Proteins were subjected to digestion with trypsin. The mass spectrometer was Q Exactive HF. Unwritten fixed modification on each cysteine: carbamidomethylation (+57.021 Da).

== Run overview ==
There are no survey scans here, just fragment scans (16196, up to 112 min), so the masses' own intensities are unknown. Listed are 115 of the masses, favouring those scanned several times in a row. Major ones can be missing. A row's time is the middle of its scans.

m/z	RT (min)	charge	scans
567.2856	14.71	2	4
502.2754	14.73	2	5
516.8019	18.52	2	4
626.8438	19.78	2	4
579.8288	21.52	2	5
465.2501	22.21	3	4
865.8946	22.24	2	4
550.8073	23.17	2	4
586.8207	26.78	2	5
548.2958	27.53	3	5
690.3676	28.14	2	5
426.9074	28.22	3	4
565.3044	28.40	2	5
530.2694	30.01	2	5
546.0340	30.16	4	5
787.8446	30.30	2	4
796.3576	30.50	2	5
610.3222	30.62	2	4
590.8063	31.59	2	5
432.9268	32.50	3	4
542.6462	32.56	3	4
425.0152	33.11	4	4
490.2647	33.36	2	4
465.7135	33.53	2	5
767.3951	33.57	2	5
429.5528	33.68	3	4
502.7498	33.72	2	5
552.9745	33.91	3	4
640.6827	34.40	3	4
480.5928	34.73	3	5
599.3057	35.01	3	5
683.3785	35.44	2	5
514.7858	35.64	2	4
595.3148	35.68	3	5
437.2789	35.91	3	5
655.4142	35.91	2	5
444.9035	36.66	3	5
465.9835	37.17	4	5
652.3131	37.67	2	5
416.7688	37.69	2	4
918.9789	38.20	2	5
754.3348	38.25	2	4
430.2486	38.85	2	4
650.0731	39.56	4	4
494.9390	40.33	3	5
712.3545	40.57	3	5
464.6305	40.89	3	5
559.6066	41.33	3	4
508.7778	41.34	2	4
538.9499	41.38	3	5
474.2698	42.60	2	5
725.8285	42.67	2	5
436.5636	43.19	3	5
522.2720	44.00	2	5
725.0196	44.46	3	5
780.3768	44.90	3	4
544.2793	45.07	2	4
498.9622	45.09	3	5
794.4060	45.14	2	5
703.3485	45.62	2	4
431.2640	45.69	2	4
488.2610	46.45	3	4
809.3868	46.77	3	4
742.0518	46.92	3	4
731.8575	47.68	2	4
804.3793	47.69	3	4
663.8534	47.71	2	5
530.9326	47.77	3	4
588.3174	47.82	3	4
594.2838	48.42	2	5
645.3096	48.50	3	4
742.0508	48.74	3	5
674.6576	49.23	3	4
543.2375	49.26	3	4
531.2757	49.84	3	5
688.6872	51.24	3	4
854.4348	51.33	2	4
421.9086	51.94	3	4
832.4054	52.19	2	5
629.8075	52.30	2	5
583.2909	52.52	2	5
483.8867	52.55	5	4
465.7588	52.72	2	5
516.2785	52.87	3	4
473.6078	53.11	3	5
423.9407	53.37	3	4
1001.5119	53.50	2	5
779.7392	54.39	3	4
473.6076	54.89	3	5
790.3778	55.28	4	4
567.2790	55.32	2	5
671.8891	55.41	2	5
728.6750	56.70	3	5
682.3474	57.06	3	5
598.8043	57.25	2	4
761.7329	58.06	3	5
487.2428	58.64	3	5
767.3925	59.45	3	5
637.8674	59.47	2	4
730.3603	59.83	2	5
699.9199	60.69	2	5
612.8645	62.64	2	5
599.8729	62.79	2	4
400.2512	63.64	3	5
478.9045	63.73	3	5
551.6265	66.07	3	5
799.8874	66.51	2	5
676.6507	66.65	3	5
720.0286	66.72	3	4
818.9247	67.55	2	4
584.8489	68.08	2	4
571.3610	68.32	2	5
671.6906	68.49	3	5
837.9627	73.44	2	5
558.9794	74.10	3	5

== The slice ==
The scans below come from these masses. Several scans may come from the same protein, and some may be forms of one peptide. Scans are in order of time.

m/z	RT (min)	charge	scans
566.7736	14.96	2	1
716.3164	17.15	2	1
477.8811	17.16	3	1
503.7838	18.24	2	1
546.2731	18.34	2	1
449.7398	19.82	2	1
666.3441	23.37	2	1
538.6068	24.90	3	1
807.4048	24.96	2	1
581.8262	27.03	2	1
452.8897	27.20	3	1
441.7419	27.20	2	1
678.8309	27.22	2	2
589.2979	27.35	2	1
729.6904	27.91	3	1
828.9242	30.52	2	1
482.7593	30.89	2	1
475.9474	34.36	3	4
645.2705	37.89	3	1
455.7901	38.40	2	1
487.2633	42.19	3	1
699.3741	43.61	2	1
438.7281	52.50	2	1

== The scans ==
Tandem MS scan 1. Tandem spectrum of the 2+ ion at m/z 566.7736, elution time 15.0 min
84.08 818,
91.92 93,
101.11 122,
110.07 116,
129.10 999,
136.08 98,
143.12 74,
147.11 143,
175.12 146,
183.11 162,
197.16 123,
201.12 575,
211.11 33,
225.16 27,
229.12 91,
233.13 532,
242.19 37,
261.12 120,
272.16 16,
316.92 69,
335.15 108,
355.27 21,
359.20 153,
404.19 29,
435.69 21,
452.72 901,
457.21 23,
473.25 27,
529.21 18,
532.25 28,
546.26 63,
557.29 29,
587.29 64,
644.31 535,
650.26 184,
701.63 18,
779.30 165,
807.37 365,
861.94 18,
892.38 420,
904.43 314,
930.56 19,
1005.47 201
Best hit: EVPYGNNPSR (near certain)
Fragment ions: y1 = 175.12 | y3 = 359.20 | y4 = 473.25 | y5 = 587.29 | y6 = 644.31 | y7 = 807.37 | y7^2 = 404.19 | y8 = 904.43 | y8^2 = 452.72 | b2 = 229.12 | b2-18 = 211.11 | a2 = 201.12 | internal PY-28 = 233.13 | internal PY = 261.12 | Imm-Y = 136.08
Likely co-fragmented peptide: KLLEGEECR, 2+, precursor 567.29. Ions: b2 = 242.19 | y2 = 335.15 | b3 = 355.27 | y5 = 650.26 | y6 = 779.30 | y7 = 892.38 | y8 = 1005.47

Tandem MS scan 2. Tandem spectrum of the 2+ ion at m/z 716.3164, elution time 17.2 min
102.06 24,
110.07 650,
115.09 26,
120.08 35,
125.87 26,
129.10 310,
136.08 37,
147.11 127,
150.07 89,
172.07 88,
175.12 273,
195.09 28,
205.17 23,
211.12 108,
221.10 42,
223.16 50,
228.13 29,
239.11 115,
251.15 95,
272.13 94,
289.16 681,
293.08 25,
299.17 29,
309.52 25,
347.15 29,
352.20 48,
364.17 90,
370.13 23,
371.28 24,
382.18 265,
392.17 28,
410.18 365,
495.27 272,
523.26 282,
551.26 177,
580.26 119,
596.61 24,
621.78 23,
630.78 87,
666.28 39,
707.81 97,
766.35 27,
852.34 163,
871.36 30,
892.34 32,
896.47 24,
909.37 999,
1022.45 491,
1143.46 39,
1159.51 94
Best hit: GNTHLGGEDFDNR (near certain)
Fragment ions: y1 = 175.12 | y2 = 289.16 | y4 = 551.26 | y5 = 666.28 | y7 = 852.34 | y8 = 909.37 | y9 = 1022.45 | y10 = 1159.51 | y10^2 = 580.26 | y11^2 = 630.78 | b2 = 172.07 | b4 = 410.18 | b5 = 523.26 | b8 = 766.35 | b11 = 1143.46 | y2-17 = 272.13 | y8-17 = 892.34 | y11-18^2 = 621.78 | b4-18 = 392.17 | a4 = 382.18 | a5 = 495.27 | p-17^2 = 707.81 | internal TH-28 = 211.12 | internal TH-18 = 221.10 | internal HL-28 = 223.16 | internal LGG = 228.13 | internal TH = 239.11 | internal HL = 251.15 | internal THL = 352.20 | Imm-E = 102.06 | Imm-H = 110.07 | Imm-F = 120.08

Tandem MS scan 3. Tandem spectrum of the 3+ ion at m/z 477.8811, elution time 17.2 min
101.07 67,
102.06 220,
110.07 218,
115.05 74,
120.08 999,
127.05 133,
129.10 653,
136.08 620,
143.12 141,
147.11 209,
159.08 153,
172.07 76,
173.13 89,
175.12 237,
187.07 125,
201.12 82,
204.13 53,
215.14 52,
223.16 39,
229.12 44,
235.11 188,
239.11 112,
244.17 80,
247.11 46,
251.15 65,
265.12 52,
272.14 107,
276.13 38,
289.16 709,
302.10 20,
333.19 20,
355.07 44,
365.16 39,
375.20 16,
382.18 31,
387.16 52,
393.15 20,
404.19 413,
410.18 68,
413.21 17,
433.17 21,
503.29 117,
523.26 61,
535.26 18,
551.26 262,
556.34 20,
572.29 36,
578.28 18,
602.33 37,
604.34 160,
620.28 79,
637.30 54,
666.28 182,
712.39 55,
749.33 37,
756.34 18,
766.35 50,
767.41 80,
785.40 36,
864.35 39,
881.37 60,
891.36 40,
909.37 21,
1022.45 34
The same neutral mass as scan 2, at another charge and at about the same time. Recurring here: scan 2's b5, b8, y1, y2, y4, y5, y8 and y9.
Best hit: GNTHLGGEDFDNR (near certain)
Fragment ions: y1 = 175.12 | y2 = 289.16 | y3 = 404.19 | y4 = 551.26 | y4^2 = 276.13 | y5 = 666.28 | y8 = 909.37 | y9 = 1022.45 | b2 = 172.07 | b4 = 410.18 | b5 = 523.26 | b7 = 637.30 | b8 = 766.35 | b9 = 881.37 | y2-17 = 272.14 | y3-17 = 387.16 | y8-18 = 891.36 | b4-17 = 393.15 | b7-17 = 620.28 | b8-17 = 749.33 | b9-17 = 864.35 | a4 = 382.18 | internal GG = 115.05 | internal GE-28 = 159.08 | internal GE = 187.07 | internal HL-28 = 223.16 | internal TH = 239.11 | internal HL = 251.15 | internal GED = 302.10 | Imm-E = 102.06 | Imm-H = 110.07 | Imm-F = 120.08

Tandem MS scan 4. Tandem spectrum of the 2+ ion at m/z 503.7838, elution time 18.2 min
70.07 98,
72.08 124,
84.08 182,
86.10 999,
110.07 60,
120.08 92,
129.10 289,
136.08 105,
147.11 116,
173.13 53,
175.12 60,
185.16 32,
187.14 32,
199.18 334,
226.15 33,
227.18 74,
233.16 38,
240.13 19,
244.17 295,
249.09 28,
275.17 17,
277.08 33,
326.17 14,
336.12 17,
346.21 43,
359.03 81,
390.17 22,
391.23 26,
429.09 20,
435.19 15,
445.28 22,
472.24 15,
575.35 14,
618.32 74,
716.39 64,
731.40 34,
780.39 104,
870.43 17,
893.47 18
Best hit: LLSTM(ox)VAQK (near certain)
Fragment ions: y1 = 147.11 | y2 = 275.17 | y3 = 346.21 | y4 = 445.28 | y7 = 780.39 | y8 = 893.47 | b2 = 227.18 | y1-18 = 129.10 | y7-64 = 716.39 | a2 = 199.18 | internal TM(ox) = 249.09 | internal STM(ox) = 336.12 | internal STM(ox)V = 435.19 | Imm-V = 72.08 | Imm-K-17 = 84.08 | Imm-L/I = 86.10

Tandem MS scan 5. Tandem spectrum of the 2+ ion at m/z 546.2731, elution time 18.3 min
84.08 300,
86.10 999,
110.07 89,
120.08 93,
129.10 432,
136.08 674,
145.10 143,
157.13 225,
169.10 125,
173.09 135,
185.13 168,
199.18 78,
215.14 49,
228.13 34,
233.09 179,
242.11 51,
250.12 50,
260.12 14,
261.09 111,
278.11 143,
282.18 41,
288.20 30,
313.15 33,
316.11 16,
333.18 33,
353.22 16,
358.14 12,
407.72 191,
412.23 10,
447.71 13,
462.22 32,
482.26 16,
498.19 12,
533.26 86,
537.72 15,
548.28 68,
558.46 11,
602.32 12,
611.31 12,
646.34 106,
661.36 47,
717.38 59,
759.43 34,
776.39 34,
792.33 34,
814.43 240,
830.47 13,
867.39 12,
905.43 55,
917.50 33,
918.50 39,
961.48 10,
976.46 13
Best hit: YNPALAEEGK (near certain)
Fragment ions: y3 = 333.18 | y4 = 462.22 | y5 = 533.26 | y6 = 646.34 | y7 = 717.38 | y8 = 814.43 | y8^2 = 407.72 | b2 = 278.11 | y1-18 = 129.10 | b2-17 = 261.09 | b3-17 = 358.14 | a2 = 250.12 | internal AL-28 = 157.13 | internal PA = 169.10 | internal AL = 185.13 | internal PAL = 282.18 | internal EEG = 316.11 | internal PALA = 353.22 | internal PALAE = 482.26 | internal PALAEE = 611.31 | Imm-K-17 = 84.08 | Imm-L/I = 86.10 | Imm-Y = 136.08

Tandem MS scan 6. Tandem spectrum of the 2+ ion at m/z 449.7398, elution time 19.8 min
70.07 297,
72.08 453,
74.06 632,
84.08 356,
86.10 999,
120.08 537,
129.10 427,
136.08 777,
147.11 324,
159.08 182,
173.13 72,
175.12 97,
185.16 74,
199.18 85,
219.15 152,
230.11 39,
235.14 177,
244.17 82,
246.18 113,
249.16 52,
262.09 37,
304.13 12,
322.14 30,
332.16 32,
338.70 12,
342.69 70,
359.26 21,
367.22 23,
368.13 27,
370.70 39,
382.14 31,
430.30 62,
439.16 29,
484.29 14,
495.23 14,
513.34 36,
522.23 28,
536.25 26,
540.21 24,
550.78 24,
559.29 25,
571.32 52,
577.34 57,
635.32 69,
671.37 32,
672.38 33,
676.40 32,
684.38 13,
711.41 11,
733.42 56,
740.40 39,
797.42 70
Best hit: TGYM(ox)AIVK (near certain)
Fragment ions: y1 = 147.11 | y2 = 246.18 | y3 = 359.26 | y4 = 430.30 | y5 = 577.34 | y6 = 740.40 | y6^2 = 370.70 | y7 = 797.42 | b2 = 159.08 | b3 = 322.14 | b5 = 540.21 | y1-18 = 129.10 | y5-64 = 513.34 | y6-64 = 676.40 | y6-64^2 = 338.70 | y7-64 = 733.42 | b3-18 = 304.13 | a1 = 74.06 | internal M(ox)AI = 332.16 | internal GYM(ox) = 368.13 | internal YM(ox)A = 382.14 | internal GYM(ox)A = 439.16 | internal YM(ox)AI = 495.23 | Imm-V = 72.08 | Imm-K-17 = 84.08 | Imm-L/I = 86.10 | Imm-Y = 136.08

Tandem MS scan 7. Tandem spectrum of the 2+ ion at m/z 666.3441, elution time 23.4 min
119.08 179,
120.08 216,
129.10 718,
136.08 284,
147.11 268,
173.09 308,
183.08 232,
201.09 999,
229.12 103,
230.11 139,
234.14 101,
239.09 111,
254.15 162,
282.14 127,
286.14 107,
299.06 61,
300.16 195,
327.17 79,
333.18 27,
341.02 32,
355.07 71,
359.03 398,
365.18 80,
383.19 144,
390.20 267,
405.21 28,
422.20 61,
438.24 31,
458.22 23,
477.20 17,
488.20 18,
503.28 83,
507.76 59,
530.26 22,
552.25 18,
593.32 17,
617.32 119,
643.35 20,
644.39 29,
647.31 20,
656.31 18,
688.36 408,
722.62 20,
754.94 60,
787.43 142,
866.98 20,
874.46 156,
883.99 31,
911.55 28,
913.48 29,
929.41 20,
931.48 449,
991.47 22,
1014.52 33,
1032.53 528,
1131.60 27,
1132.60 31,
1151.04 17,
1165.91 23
Best hit: EAVTGSVANIGGEK (near certain)
Fragment ions: y1 = 147.11 | y3 = 333.18 | y4 = 390.20 | y5 = 503.28 | y6 = 617.32 | y7 = 688.36 | y8 = 787.43 | y9 = 874.46 | y10 = 931.48 | y11 = 1032.53 | y12 = 1131.60 | b2 = 201.09 | b3 = 300.16 | b5 = 458.22 | y1-18 = 129.10 | y10-18 = 913.48 | y11-18 = 1014.52 | y11-18^2 = 507.76 | b2-18 = 183.08 | b3-18 = 282.14 | b4-18 = 383.19 | a2 = 173.09 | y12 13C = 1132.60

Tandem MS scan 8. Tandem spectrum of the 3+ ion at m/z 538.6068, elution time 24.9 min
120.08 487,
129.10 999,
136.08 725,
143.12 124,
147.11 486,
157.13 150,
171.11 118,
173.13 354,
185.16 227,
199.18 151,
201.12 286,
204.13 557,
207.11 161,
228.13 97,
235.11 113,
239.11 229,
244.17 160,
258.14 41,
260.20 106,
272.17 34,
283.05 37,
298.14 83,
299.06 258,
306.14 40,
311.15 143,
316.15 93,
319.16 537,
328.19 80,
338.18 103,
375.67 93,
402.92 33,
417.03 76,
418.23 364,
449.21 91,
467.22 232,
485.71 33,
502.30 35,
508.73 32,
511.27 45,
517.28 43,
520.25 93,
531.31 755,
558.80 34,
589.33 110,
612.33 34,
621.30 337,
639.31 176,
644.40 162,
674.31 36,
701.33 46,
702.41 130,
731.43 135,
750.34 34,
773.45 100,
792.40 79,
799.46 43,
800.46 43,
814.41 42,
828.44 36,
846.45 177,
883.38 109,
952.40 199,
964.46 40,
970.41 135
Best hit: HTVEATEDSIIVDGK (near certain)
Fragment ions: y1 = 147.11 | y2 = 204.13 | y3 = 319.16 | y4 = 418.23 | y5 = 531.31 | y6 = 644.40 | y7 = 731.43 | y8 = 846.45 | b2 = 239.11 | b3 = 338.18 | b4 = 467.22 | b6 = 639.31 | b8 = 883.38 | b9 = 970.41 | b9^2 = 485.71 | y1-18 = 129.10 | y8-18 = 828.44 | b4-18 = 449.21 | b5-18 = 520.25 | b6-18 = 621.30 | b6-18^2 = 311.15 | b7-18 = 750.34 | b7-18^2 = 375.67 | b9-18 = 952.40 | internal TV-28 = 173.13 | internal TV = 201.12 | internal DSI-18 = 298.14 | internal DSI = 316.15 | internal IVD = 328.19

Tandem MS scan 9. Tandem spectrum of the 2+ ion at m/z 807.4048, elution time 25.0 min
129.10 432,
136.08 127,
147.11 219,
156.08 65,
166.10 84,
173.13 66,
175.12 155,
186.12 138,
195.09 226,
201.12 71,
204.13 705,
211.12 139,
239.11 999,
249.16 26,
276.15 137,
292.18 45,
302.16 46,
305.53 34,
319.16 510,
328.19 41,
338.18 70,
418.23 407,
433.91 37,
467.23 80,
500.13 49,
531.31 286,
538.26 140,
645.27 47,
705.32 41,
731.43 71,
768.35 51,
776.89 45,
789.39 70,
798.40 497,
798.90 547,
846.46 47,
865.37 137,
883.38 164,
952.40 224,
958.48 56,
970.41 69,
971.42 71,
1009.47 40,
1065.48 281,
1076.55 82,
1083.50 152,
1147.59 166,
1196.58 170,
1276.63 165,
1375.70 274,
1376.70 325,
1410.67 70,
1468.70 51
The same neutral mass as scan 8, in a different charge state and at about the same time. Shared peaks include scan 8's b9, y1, y2, y3, y4, y5, y7 and y8.
Best hit: HTVEATEDSIIVDGK (near certain)
Fragment ions: y1 = 147.11 | y2 = 204.13 | y3 = 319.16 | y4 = 418.23 | y5 = 531.31 | y7 = 731.43 | y8 = 846.46 | y10 = 1076.55 | y11 = 1147.59 | y12 = 1276.63 | y13 = 1375.70 | b2 = 239.11 | b3 = 338.18 | b4 = 467.23 | b5 = 538.26 | b7 = 768.35 | b8 = 883.38 | b9 = 970.41 | b10 = 1083.50 | b11 = 1196.58 | b13 = 1410.67 | y1-18 = 129.10 | y2-18 = 186.12 | y9-17 = 958.48 | b8-18 = 865.37 | b9-18 = 952.40 | b10-18 = 1065.48 | a2 = 211.12 | p-18^2 = 798.40 | internal TV-28 = 173.13 | internal TV = 201.12 | internal IVD = 328.19 | p-18^2 13C = 798.90 | b9 13C = 971.42 | y13 13C = 1376.70

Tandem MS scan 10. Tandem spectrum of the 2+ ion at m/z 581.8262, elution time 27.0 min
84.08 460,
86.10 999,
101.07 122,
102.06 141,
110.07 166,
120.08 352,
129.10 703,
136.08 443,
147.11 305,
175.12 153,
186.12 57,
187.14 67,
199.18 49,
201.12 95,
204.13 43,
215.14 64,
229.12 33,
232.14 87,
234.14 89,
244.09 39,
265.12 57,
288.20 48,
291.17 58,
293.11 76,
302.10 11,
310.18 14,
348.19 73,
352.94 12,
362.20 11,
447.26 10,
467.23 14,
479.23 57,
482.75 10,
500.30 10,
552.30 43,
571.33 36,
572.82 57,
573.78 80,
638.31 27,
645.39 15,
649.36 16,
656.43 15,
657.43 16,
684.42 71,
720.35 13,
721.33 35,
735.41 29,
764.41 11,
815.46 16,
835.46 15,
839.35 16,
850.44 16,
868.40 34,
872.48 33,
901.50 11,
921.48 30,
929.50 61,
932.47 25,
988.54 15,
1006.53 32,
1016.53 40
Best hit: RPFVAIMGGSK (near certain)
Fragment ions: y1 = 147.11 | y2 = 234.14 | y3 = 291.17 | y4 = 348.19 | y5 = 479.23 | y10 = 1006.53 | b4 = 500.30 | b5 = 571.33 | b6 = 684.42 | b7 = 815.46 | b8 = 872.48 | b9 = 929.50 | b10 = 1016.53 | y1-18 = 129.10 | y10-18 = 988.54 | a6 = 656.43 | a9 = 901.50 | p-18^2 = 572.82 | Imm-K-17 = 84.08 | Imm-L/I = 86.10 | Imm-F = 120.08

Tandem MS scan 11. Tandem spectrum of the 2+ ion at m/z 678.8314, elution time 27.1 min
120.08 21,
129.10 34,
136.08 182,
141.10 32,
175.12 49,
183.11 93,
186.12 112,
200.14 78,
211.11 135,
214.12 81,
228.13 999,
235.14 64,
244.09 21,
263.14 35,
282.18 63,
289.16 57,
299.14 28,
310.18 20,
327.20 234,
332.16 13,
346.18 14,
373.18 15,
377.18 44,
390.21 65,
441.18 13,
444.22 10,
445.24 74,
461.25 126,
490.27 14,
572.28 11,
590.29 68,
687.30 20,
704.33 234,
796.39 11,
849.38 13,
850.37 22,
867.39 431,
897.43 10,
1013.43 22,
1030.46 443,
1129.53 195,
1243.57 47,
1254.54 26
Best hit: INVYYNEATGGR (near certain)
Fragment ions: y1 = 175.12 | y3 = 289.16 | y4 = 390.21 | y5 = 461.25 | y6 = 590.29 | y7 = 704.33 | y8 = 867.39 | y9 = 1030.46 | y10 = 1129.53 | y11 = 1243.57 | b2 = 228.13 | b3 = 327.20 | b4 = 490.27 | y4-17 = 373.18 | y5-17 = 444.22 | y6-18 = 572.28 | y7-17 = 687.30 | y8-18 = 849.38 | y8-17 = 850.37 | y9-17 = 1013.43 | b2-17 = 211.11 | b3-17 = 310.18 | a2 = 200.14 | internal NV-28 = 186.12 | internal NV = 214.12 | internal VY-28 = 235.14 | internal NE = 244.09 | internal VY = 263.14 | internal NVY = 377.18 | internal YYN = 441.18 | Imm-Y = 136.08

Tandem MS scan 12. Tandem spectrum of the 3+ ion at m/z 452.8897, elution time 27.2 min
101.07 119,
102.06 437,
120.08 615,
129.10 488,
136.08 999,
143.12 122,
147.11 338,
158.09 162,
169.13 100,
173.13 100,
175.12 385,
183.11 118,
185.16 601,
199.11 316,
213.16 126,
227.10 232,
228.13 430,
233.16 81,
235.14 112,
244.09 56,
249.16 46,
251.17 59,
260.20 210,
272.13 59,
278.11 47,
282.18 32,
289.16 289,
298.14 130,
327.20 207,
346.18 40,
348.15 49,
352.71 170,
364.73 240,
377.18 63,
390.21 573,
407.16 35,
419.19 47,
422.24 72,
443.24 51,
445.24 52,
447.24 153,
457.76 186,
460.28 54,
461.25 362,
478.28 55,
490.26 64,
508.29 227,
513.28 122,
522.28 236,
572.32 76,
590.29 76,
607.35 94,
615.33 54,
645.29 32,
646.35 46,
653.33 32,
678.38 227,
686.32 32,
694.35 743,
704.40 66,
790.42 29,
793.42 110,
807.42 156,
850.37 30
The same neutral mass as scan 11, in a different charge state and at about the same time. Shared peaks include scan 11's b2, b3, b4, y1, y3, y4, y5 and y6.
Best hit: INVYYNEATGGR (near certain)
Fragment ions: y1 = 175.12 | y3 = 289.16 | y4 = 390.21 | y5 = 461.25 | y6 = 590.29 | y10^3 = 377.18 | b2 = 228.13 | b3 = 327.20 | b4 = 490.26 | b5 = 653.33 | y1-17 = 158.09 | y3-17 = 272.13 | y5-18 = 443.24 | y7-18 = 686.32 | y8-17 = 850.37 | internal YNE = 407.16 | Imm-E = 102.06 | Imm-Y = 136.08

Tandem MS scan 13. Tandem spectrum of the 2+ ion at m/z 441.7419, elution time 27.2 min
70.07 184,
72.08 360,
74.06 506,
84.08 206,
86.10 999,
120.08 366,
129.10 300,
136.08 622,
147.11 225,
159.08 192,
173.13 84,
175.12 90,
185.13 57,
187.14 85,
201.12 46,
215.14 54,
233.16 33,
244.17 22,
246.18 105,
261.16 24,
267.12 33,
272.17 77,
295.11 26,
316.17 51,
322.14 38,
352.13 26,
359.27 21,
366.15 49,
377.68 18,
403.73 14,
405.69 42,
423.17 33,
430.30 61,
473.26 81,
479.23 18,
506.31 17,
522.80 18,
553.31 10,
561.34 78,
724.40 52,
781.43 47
Against scan 6, this peptide measures about 16.00 Da lighter. The peaks in common include that scan's b2, b3, y1, y2, y3 and y4. Moved by the same mass: that scan's y5 to 561.34, y6 to 724.40, y7 to 781.43.
Best hit: TGYMAIVK (near certain)
Fragment ions: y1 = 147.11 | y2 = 246.18 | y3 = 359.27 | y4 = 430.30 | y5 = 561.34 | y6 = 724.40 | y7 = 781.43 | b2 = 159.08 | b3 = 322.14 | y1-18 = 129.10 | a1 = 74.06 | internal AI = 185.13 | internal YM-28 = 267.12 | internal YM = 295.11 | internal MAI = 316.17 | internal GYM = 352.13 | internal YMA = 366.15 | internal GYMA = 423.17 | internal YMAI = 479.23 | Imm-V = 72.08 | Imm-K-17 = 84.08 | Imm-L/I = 86.10 | Imm-Y = 136.08

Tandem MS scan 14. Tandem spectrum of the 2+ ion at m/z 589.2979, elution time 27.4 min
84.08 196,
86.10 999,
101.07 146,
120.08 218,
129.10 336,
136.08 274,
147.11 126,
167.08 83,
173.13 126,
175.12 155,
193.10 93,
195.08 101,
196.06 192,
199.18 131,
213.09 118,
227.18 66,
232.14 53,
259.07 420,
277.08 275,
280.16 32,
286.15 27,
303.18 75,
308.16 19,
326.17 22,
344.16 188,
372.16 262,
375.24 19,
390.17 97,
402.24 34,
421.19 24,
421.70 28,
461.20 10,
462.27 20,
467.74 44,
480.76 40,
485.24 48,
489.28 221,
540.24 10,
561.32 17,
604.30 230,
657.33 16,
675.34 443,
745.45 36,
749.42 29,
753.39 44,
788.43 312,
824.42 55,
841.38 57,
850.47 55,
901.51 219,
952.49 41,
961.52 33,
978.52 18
Best hit: EM(ox)ILADSVAGR (near certain)
Fragment ions: y1 = 175.12 | y2 = 232.14 | y3 = 303.18 | y4 = 402.24 | y5 = 489.28 | y6 = 604.30 | y7 = 675.34 | y8 = 788.43 | y9 = 901.51 | b2 = 277.08 | b3 = 390.17 | y3-17 = 286.15 | y7-18 = 657.33 | b2-64 = 213.09 | b2-18 = 259.07 | b3-64 = 326.17 | b3-18 = 372.16 | b4-18 = 485.24 | internal IL-28 = 199.18 | internal IL = 227.18 | Imm-L/I = 86.10

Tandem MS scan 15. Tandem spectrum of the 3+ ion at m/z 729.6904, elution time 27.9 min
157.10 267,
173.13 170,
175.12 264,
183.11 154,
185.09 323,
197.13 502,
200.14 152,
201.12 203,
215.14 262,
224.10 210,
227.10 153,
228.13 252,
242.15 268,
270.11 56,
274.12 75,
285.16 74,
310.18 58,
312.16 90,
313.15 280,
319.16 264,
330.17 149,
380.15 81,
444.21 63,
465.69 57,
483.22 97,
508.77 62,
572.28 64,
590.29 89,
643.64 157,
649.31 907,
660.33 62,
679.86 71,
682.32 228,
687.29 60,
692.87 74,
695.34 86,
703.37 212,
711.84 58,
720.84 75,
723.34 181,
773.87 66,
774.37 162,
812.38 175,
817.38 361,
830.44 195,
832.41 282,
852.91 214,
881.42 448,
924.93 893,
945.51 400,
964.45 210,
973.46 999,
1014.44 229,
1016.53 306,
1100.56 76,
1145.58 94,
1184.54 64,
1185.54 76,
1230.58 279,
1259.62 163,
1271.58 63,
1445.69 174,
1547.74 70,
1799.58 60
Best hit: AAVPSGASTGENEALELRDGDK (near certain)
Fragment ions: y3 = 319.16 | y5 = 590.29 | y6 = 703.37 | y7 = 832.41 | y8 = 945.51 | y9 = 1016.53 | y9^2 = 508.77 | y10 = 1145.58 | y11 = 1259.62 | y13 = 1445.69 | y13^2 = 723.34 | y14^2 = 773.87 | y15^2 = 817.38 | y16^2 = 852.91 | y17^2 = 881.42 | y18^2 = 924.93 | y19^2 = 973.46 | y19^3 = 649.31 | b3 = 242.15 | y5-18 = 572.28 | y19-18^2 = 964.45 | internal PS-28 = 157.10 | internal PS = 185.09 | internal VP = 197.13 | internal PSGA = 313.15

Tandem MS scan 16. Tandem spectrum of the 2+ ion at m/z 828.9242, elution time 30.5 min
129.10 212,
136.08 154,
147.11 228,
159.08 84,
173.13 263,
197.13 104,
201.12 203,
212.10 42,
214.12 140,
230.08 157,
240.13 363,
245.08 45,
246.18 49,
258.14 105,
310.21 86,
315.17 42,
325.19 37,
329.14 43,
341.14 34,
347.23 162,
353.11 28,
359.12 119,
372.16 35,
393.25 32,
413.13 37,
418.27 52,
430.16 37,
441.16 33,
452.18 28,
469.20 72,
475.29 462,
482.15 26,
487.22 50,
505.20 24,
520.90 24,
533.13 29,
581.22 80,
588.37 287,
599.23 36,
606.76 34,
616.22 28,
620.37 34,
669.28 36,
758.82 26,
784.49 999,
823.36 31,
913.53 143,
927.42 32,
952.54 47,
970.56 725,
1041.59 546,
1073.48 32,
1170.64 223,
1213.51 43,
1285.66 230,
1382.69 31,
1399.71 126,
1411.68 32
Best hit: GTVNDEAGEPVIGATVK (near certain)
Fragment ions: y1 = 147.11 | y2 = 246.18 | y3 = 347.23 | y4 = 418.27 | y5 = 475.29 | y6 = 588.37 | y8 = 784.49 | y9 = 913.53 | y10 = 970.56 | y11 = 1041.59 | y12 = 1170.64 | y13 = 1285.66 | y14 = 1399.71 | b2 = 159.08 | b3 = 258.14 | b5 = 487.22 | b15 = 1411.68 | y1-18 = 129.10 | y10-18 = 952.54 | y14-17 = 1382.69 | b3-18 = 240.13 | b5-18 = 469.20 | b6-17 = 599.23 | b7-18 = 669.28 | internal TV-28 = 173.13 | internal PV = 197.13 | internal TV = 201.12 | internal VN = 214.12 | internal ND = 230.08 | internal DE = 245.08 | internal PVI = 310.21 | internal TVN = 315.17 | internal VND = 329.14 | internal NDE = 359.12 | internal NDEA = 430.16

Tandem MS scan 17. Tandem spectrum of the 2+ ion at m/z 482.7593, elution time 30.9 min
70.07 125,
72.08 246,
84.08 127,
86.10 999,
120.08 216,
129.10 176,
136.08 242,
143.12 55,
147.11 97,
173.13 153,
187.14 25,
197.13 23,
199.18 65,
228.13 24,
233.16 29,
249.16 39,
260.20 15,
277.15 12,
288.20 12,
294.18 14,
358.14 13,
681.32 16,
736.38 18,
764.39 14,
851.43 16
Best hit: LNGSAEVFK (long shot) / INEEAFLK isolated at M+1 (long shot)
Different peptides fit this precursor.
Fragment ions (best match): y1 = 147.11 | y2 = 294.18 | y8 = 851.43 | b2 = 228.13 | y1-18 = 129.10 | y2-17 = 277.15 | Imm-V = 72.08 | Imm-K-17 = 84.08 | Imm-L/I = 86.10 | Imm-F = 120.08

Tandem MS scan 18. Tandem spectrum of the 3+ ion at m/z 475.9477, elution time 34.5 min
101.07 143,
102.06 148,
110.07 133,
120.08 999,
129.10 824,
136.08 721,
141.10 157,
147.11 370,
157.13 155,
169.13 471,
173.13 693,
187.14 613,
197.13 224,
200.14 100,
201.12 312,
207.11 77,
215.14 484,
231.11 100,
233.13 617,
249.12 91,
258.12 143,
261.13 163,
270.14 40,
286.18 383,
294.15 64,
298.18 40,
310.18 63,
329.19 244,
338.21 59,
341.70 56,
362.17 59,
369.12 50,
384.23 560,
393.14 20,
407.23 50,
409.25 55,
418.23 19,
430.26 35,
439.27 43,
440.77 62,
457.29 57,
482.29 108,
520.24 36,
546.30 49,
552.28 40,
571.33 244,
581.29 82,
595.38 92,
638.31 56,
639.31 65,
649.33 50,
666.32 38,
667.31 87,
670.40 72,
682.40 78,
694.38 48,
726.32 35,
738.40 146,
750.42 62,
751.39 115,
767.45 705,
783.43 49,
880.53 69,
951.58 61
Best hit: M(ox)ITLAIPVNKPGR (near certain)
Fragment ions: y3 = 329.19 | y4 = 457.29 | y5 = 571.33 | y6 = 670.40 | y7 = 767.45 | y7^2 = 384.23 | y8 = 880.53 | y8^2 = 440.77 | y9 = 951.58 | b2 = 261.13 | b3 = 362.17 | b5 = 546.30 | y7-17 = 750.42 | b2-64 = 197.13 | b3-64 = 298.18 | b6-64 = 595.38 | a2 = 233.13 | internal TLA = 286.18 | internal PVNK = 439.27

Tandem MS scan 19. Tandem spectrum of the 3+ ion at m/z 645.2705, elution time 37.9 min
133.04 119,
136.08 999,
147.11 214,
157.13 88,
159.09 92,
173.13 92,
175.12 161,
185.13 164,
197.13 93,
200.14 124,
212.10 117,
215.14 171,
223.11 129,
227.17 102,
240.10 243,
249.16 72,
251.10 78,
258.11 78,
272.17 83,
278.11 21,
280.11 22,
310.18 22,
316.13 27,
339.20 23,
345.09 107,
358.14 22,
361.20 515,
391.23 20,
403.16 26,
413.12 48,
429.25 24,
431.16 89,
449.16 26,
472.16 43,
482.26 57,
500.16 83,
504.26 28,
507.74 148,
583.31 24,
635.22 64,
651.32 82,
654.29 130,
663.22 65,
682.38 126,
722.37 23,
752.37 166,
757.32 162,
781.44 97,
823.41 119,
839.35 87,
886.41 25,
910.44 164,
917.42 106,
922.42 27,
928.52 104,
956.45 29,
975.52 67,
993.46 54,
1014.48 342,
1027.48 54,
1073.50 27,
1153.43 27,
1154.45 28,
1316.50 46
Best hit: EQYSCDHPPASWDWR (very likely)
Fragment ions: y1 = 175.12 | y2 = 361.20 | y7 = 917.42 | y8 = 1014.48 | y8^2 = 507.74 | y12^2 = 757.32 | b2 = 258.11 | b2-18 = 240.10 | b3-18 = 403.16 | internal YS-28 = 223.11 | internal YS = 251.10 | internal CDH = 413.12 | internal SCDH = 500.16 | internal PPASWD = 654.29 | Imm-C(cam) = 133.04 | Imm-Y = 136.08 | Imm-W = 159.09

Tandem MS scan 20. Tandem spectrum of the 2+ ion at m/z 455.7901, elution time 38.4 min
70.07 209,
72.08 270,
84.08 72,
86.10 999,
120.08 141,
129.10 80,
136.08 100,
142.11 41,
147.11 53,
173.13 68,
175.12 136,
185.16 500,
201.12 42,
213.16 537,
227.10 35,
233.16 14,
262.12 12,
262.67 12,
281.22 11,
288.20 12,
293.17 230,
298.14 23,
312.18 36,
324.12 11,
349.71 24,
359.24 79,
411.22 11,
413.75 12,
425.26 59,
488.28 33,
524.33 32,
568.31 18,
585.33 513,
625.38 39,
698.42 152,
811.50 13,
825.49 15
Best hit: VIIPEALR (near certain)
Fragment ions: y1 = 175.12 | y2 = 288.20 | y3 = 359.24 | y4 = 488.28 | y5 = 585.33 | y5^2 = 293.17 | y6 = 698.42 | y6^2 = 349.71 | y7 = 811.50 | b2 = 213.16 | y5-17 = 568.31 | a2 = 185.16 | internal PE = 227.10 | internal PEA = 298.14 | internal IPEA = 411.22 | Imm-P = 70.07 | Imm-V = 72.08 | Imm-L/I = 86.10

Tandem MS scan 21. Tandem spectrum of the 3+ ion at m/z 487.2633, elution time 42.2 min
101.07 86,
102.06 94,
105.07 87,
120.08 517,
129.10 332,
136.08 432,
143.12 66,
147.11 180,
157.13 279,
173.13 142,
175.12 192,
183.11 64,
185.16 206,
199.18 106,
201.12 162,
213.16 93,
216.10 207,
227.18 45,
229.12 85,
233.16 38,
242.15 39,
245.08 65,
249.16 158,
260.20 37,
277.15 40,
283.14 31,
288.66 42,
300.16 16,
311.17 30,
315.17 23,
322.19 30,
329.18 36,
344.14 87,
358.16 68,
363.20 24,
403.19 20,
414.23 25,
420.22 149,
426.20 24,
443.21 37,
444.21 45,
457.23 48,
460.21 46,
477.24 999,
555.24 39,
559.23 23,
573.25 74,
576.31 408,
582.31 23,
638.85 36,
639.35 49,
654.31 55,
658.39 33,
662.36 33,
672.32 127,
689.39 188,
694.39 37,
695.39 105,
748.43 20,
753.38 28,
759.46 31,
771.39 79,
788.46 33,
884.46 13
Best hit: RSVDDVVLVGGSTR (very likely)
Fragment ions: y1 = 175.12 | y3 = 363.20 | y4 = 420.22 | y5 = 477.24 | y6 = 576.31 | y6^2 = 288.66 | y7 = 689.39 | y8 = 788.46 | y4-17 = 403.19 | y5-17 = 460.21

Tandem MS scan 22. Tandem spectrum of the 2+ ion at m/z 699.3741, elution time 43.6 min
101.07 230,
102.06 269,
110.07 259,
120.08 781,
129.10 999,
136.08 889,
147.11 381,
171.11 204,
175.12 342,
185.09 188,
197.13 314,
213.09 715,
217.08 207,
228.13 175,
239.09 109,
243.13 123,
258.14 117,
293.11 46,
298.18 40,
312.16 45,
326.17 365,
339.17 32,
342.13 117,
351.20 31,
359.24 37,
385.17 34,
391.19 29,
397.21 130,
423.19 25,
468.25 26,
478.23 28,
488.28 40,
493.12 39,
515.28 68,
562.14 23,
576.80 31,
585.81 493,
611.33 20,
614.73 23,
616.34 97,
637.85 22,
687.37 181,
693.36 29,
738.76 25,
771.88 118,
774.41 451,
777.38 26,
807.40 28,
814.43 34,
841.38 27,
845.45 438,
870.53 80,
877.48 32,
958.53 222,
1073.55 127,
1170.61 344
Best hit: AGVPELGSAQELAR (near certain)
Fragment ions: y1 = 175.12 | y3 = 359.24 | y4 = 488.28 | y5 = 616.34 | y6 = 687.37 | y7 = 774.41 | y10 = 1073.55 | y11 = 1170.61 | y11^2 = 585.81 | b3 = 228.13 | y11-18^2 = 576.80 | b8-18 = 693.36 | a2 = 101.07 | internal LGS = 258.14 | internal VPE = 326.17 | internal PELG = 397.21 | Imm-E = 102.06

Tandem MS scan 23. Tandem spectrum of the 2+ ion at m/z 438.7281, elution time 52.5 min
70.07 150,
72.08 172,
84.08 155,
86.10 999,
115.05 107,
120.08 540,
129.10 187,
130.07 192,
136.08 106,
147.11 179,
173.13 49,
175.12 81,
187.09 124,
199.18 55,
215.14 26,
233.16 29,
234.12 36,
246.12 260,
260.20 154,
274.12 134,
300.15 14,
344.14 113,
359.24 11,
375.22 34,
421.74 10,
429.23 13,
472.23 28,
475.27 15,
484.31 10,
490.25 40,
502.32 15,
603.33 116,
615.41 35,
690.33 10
Best hit: SWLDN(deam)LK (near certain)
Fragment ions: y1 = 147.11 | y2 = 260.20 | y3 = 375.22 | y4 = 490.25 | y5 = 603.33 | b2 = 274.12 | y1-18 = 129.10 | a2 = 246.12 | internal LDN(deam) = 344.14 | Imm-K-17 = 84.08 | Imm-L/I = 86.10

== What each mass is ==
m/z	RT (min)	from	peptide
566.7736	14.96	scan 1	EVPYGNNPSR
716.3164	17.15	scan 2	GNTHLGGEDFDNR
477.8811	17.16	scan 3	GNTHLGGEDFDNR
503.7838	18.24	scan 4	LLSTM(ox)VAQK
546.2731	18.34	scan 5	YNPALAEEGK
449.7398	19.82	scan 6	TGYM(ox)AIVK
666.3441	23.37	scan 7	EAVTGSVANIGGEK
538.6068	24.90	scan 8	HTVEATEDSIIVDGK
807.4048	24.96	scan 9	HTVEATEDSIIVDGK
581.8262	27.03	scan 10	RPFVAIMGGSK
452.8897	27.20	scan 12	INVYYNEATGGR
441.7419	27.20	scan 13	TGYMAIVK
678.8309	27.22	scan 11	INVYYNEATGGR
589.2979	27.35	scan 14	EM(ox)ILADSVAGR
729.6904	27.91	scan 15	AAVPSGASTGENEALELRDGDK
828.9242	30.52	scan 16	GTVNDEAGEPVIGATVK
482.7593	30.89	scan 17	LNGSAEVFK (only a guess)
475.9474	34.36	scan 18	M(ox)ITLAIPVNKPGR
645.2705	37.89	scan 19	EQYSCDHPPASWDWR
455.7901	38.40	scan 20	VIIPEALR
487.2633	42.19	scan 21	RSVDDVVLVGGSTR
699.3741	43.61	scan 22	AGVPELGSAQELAR
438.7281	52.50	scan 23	SWLDN(deam)LK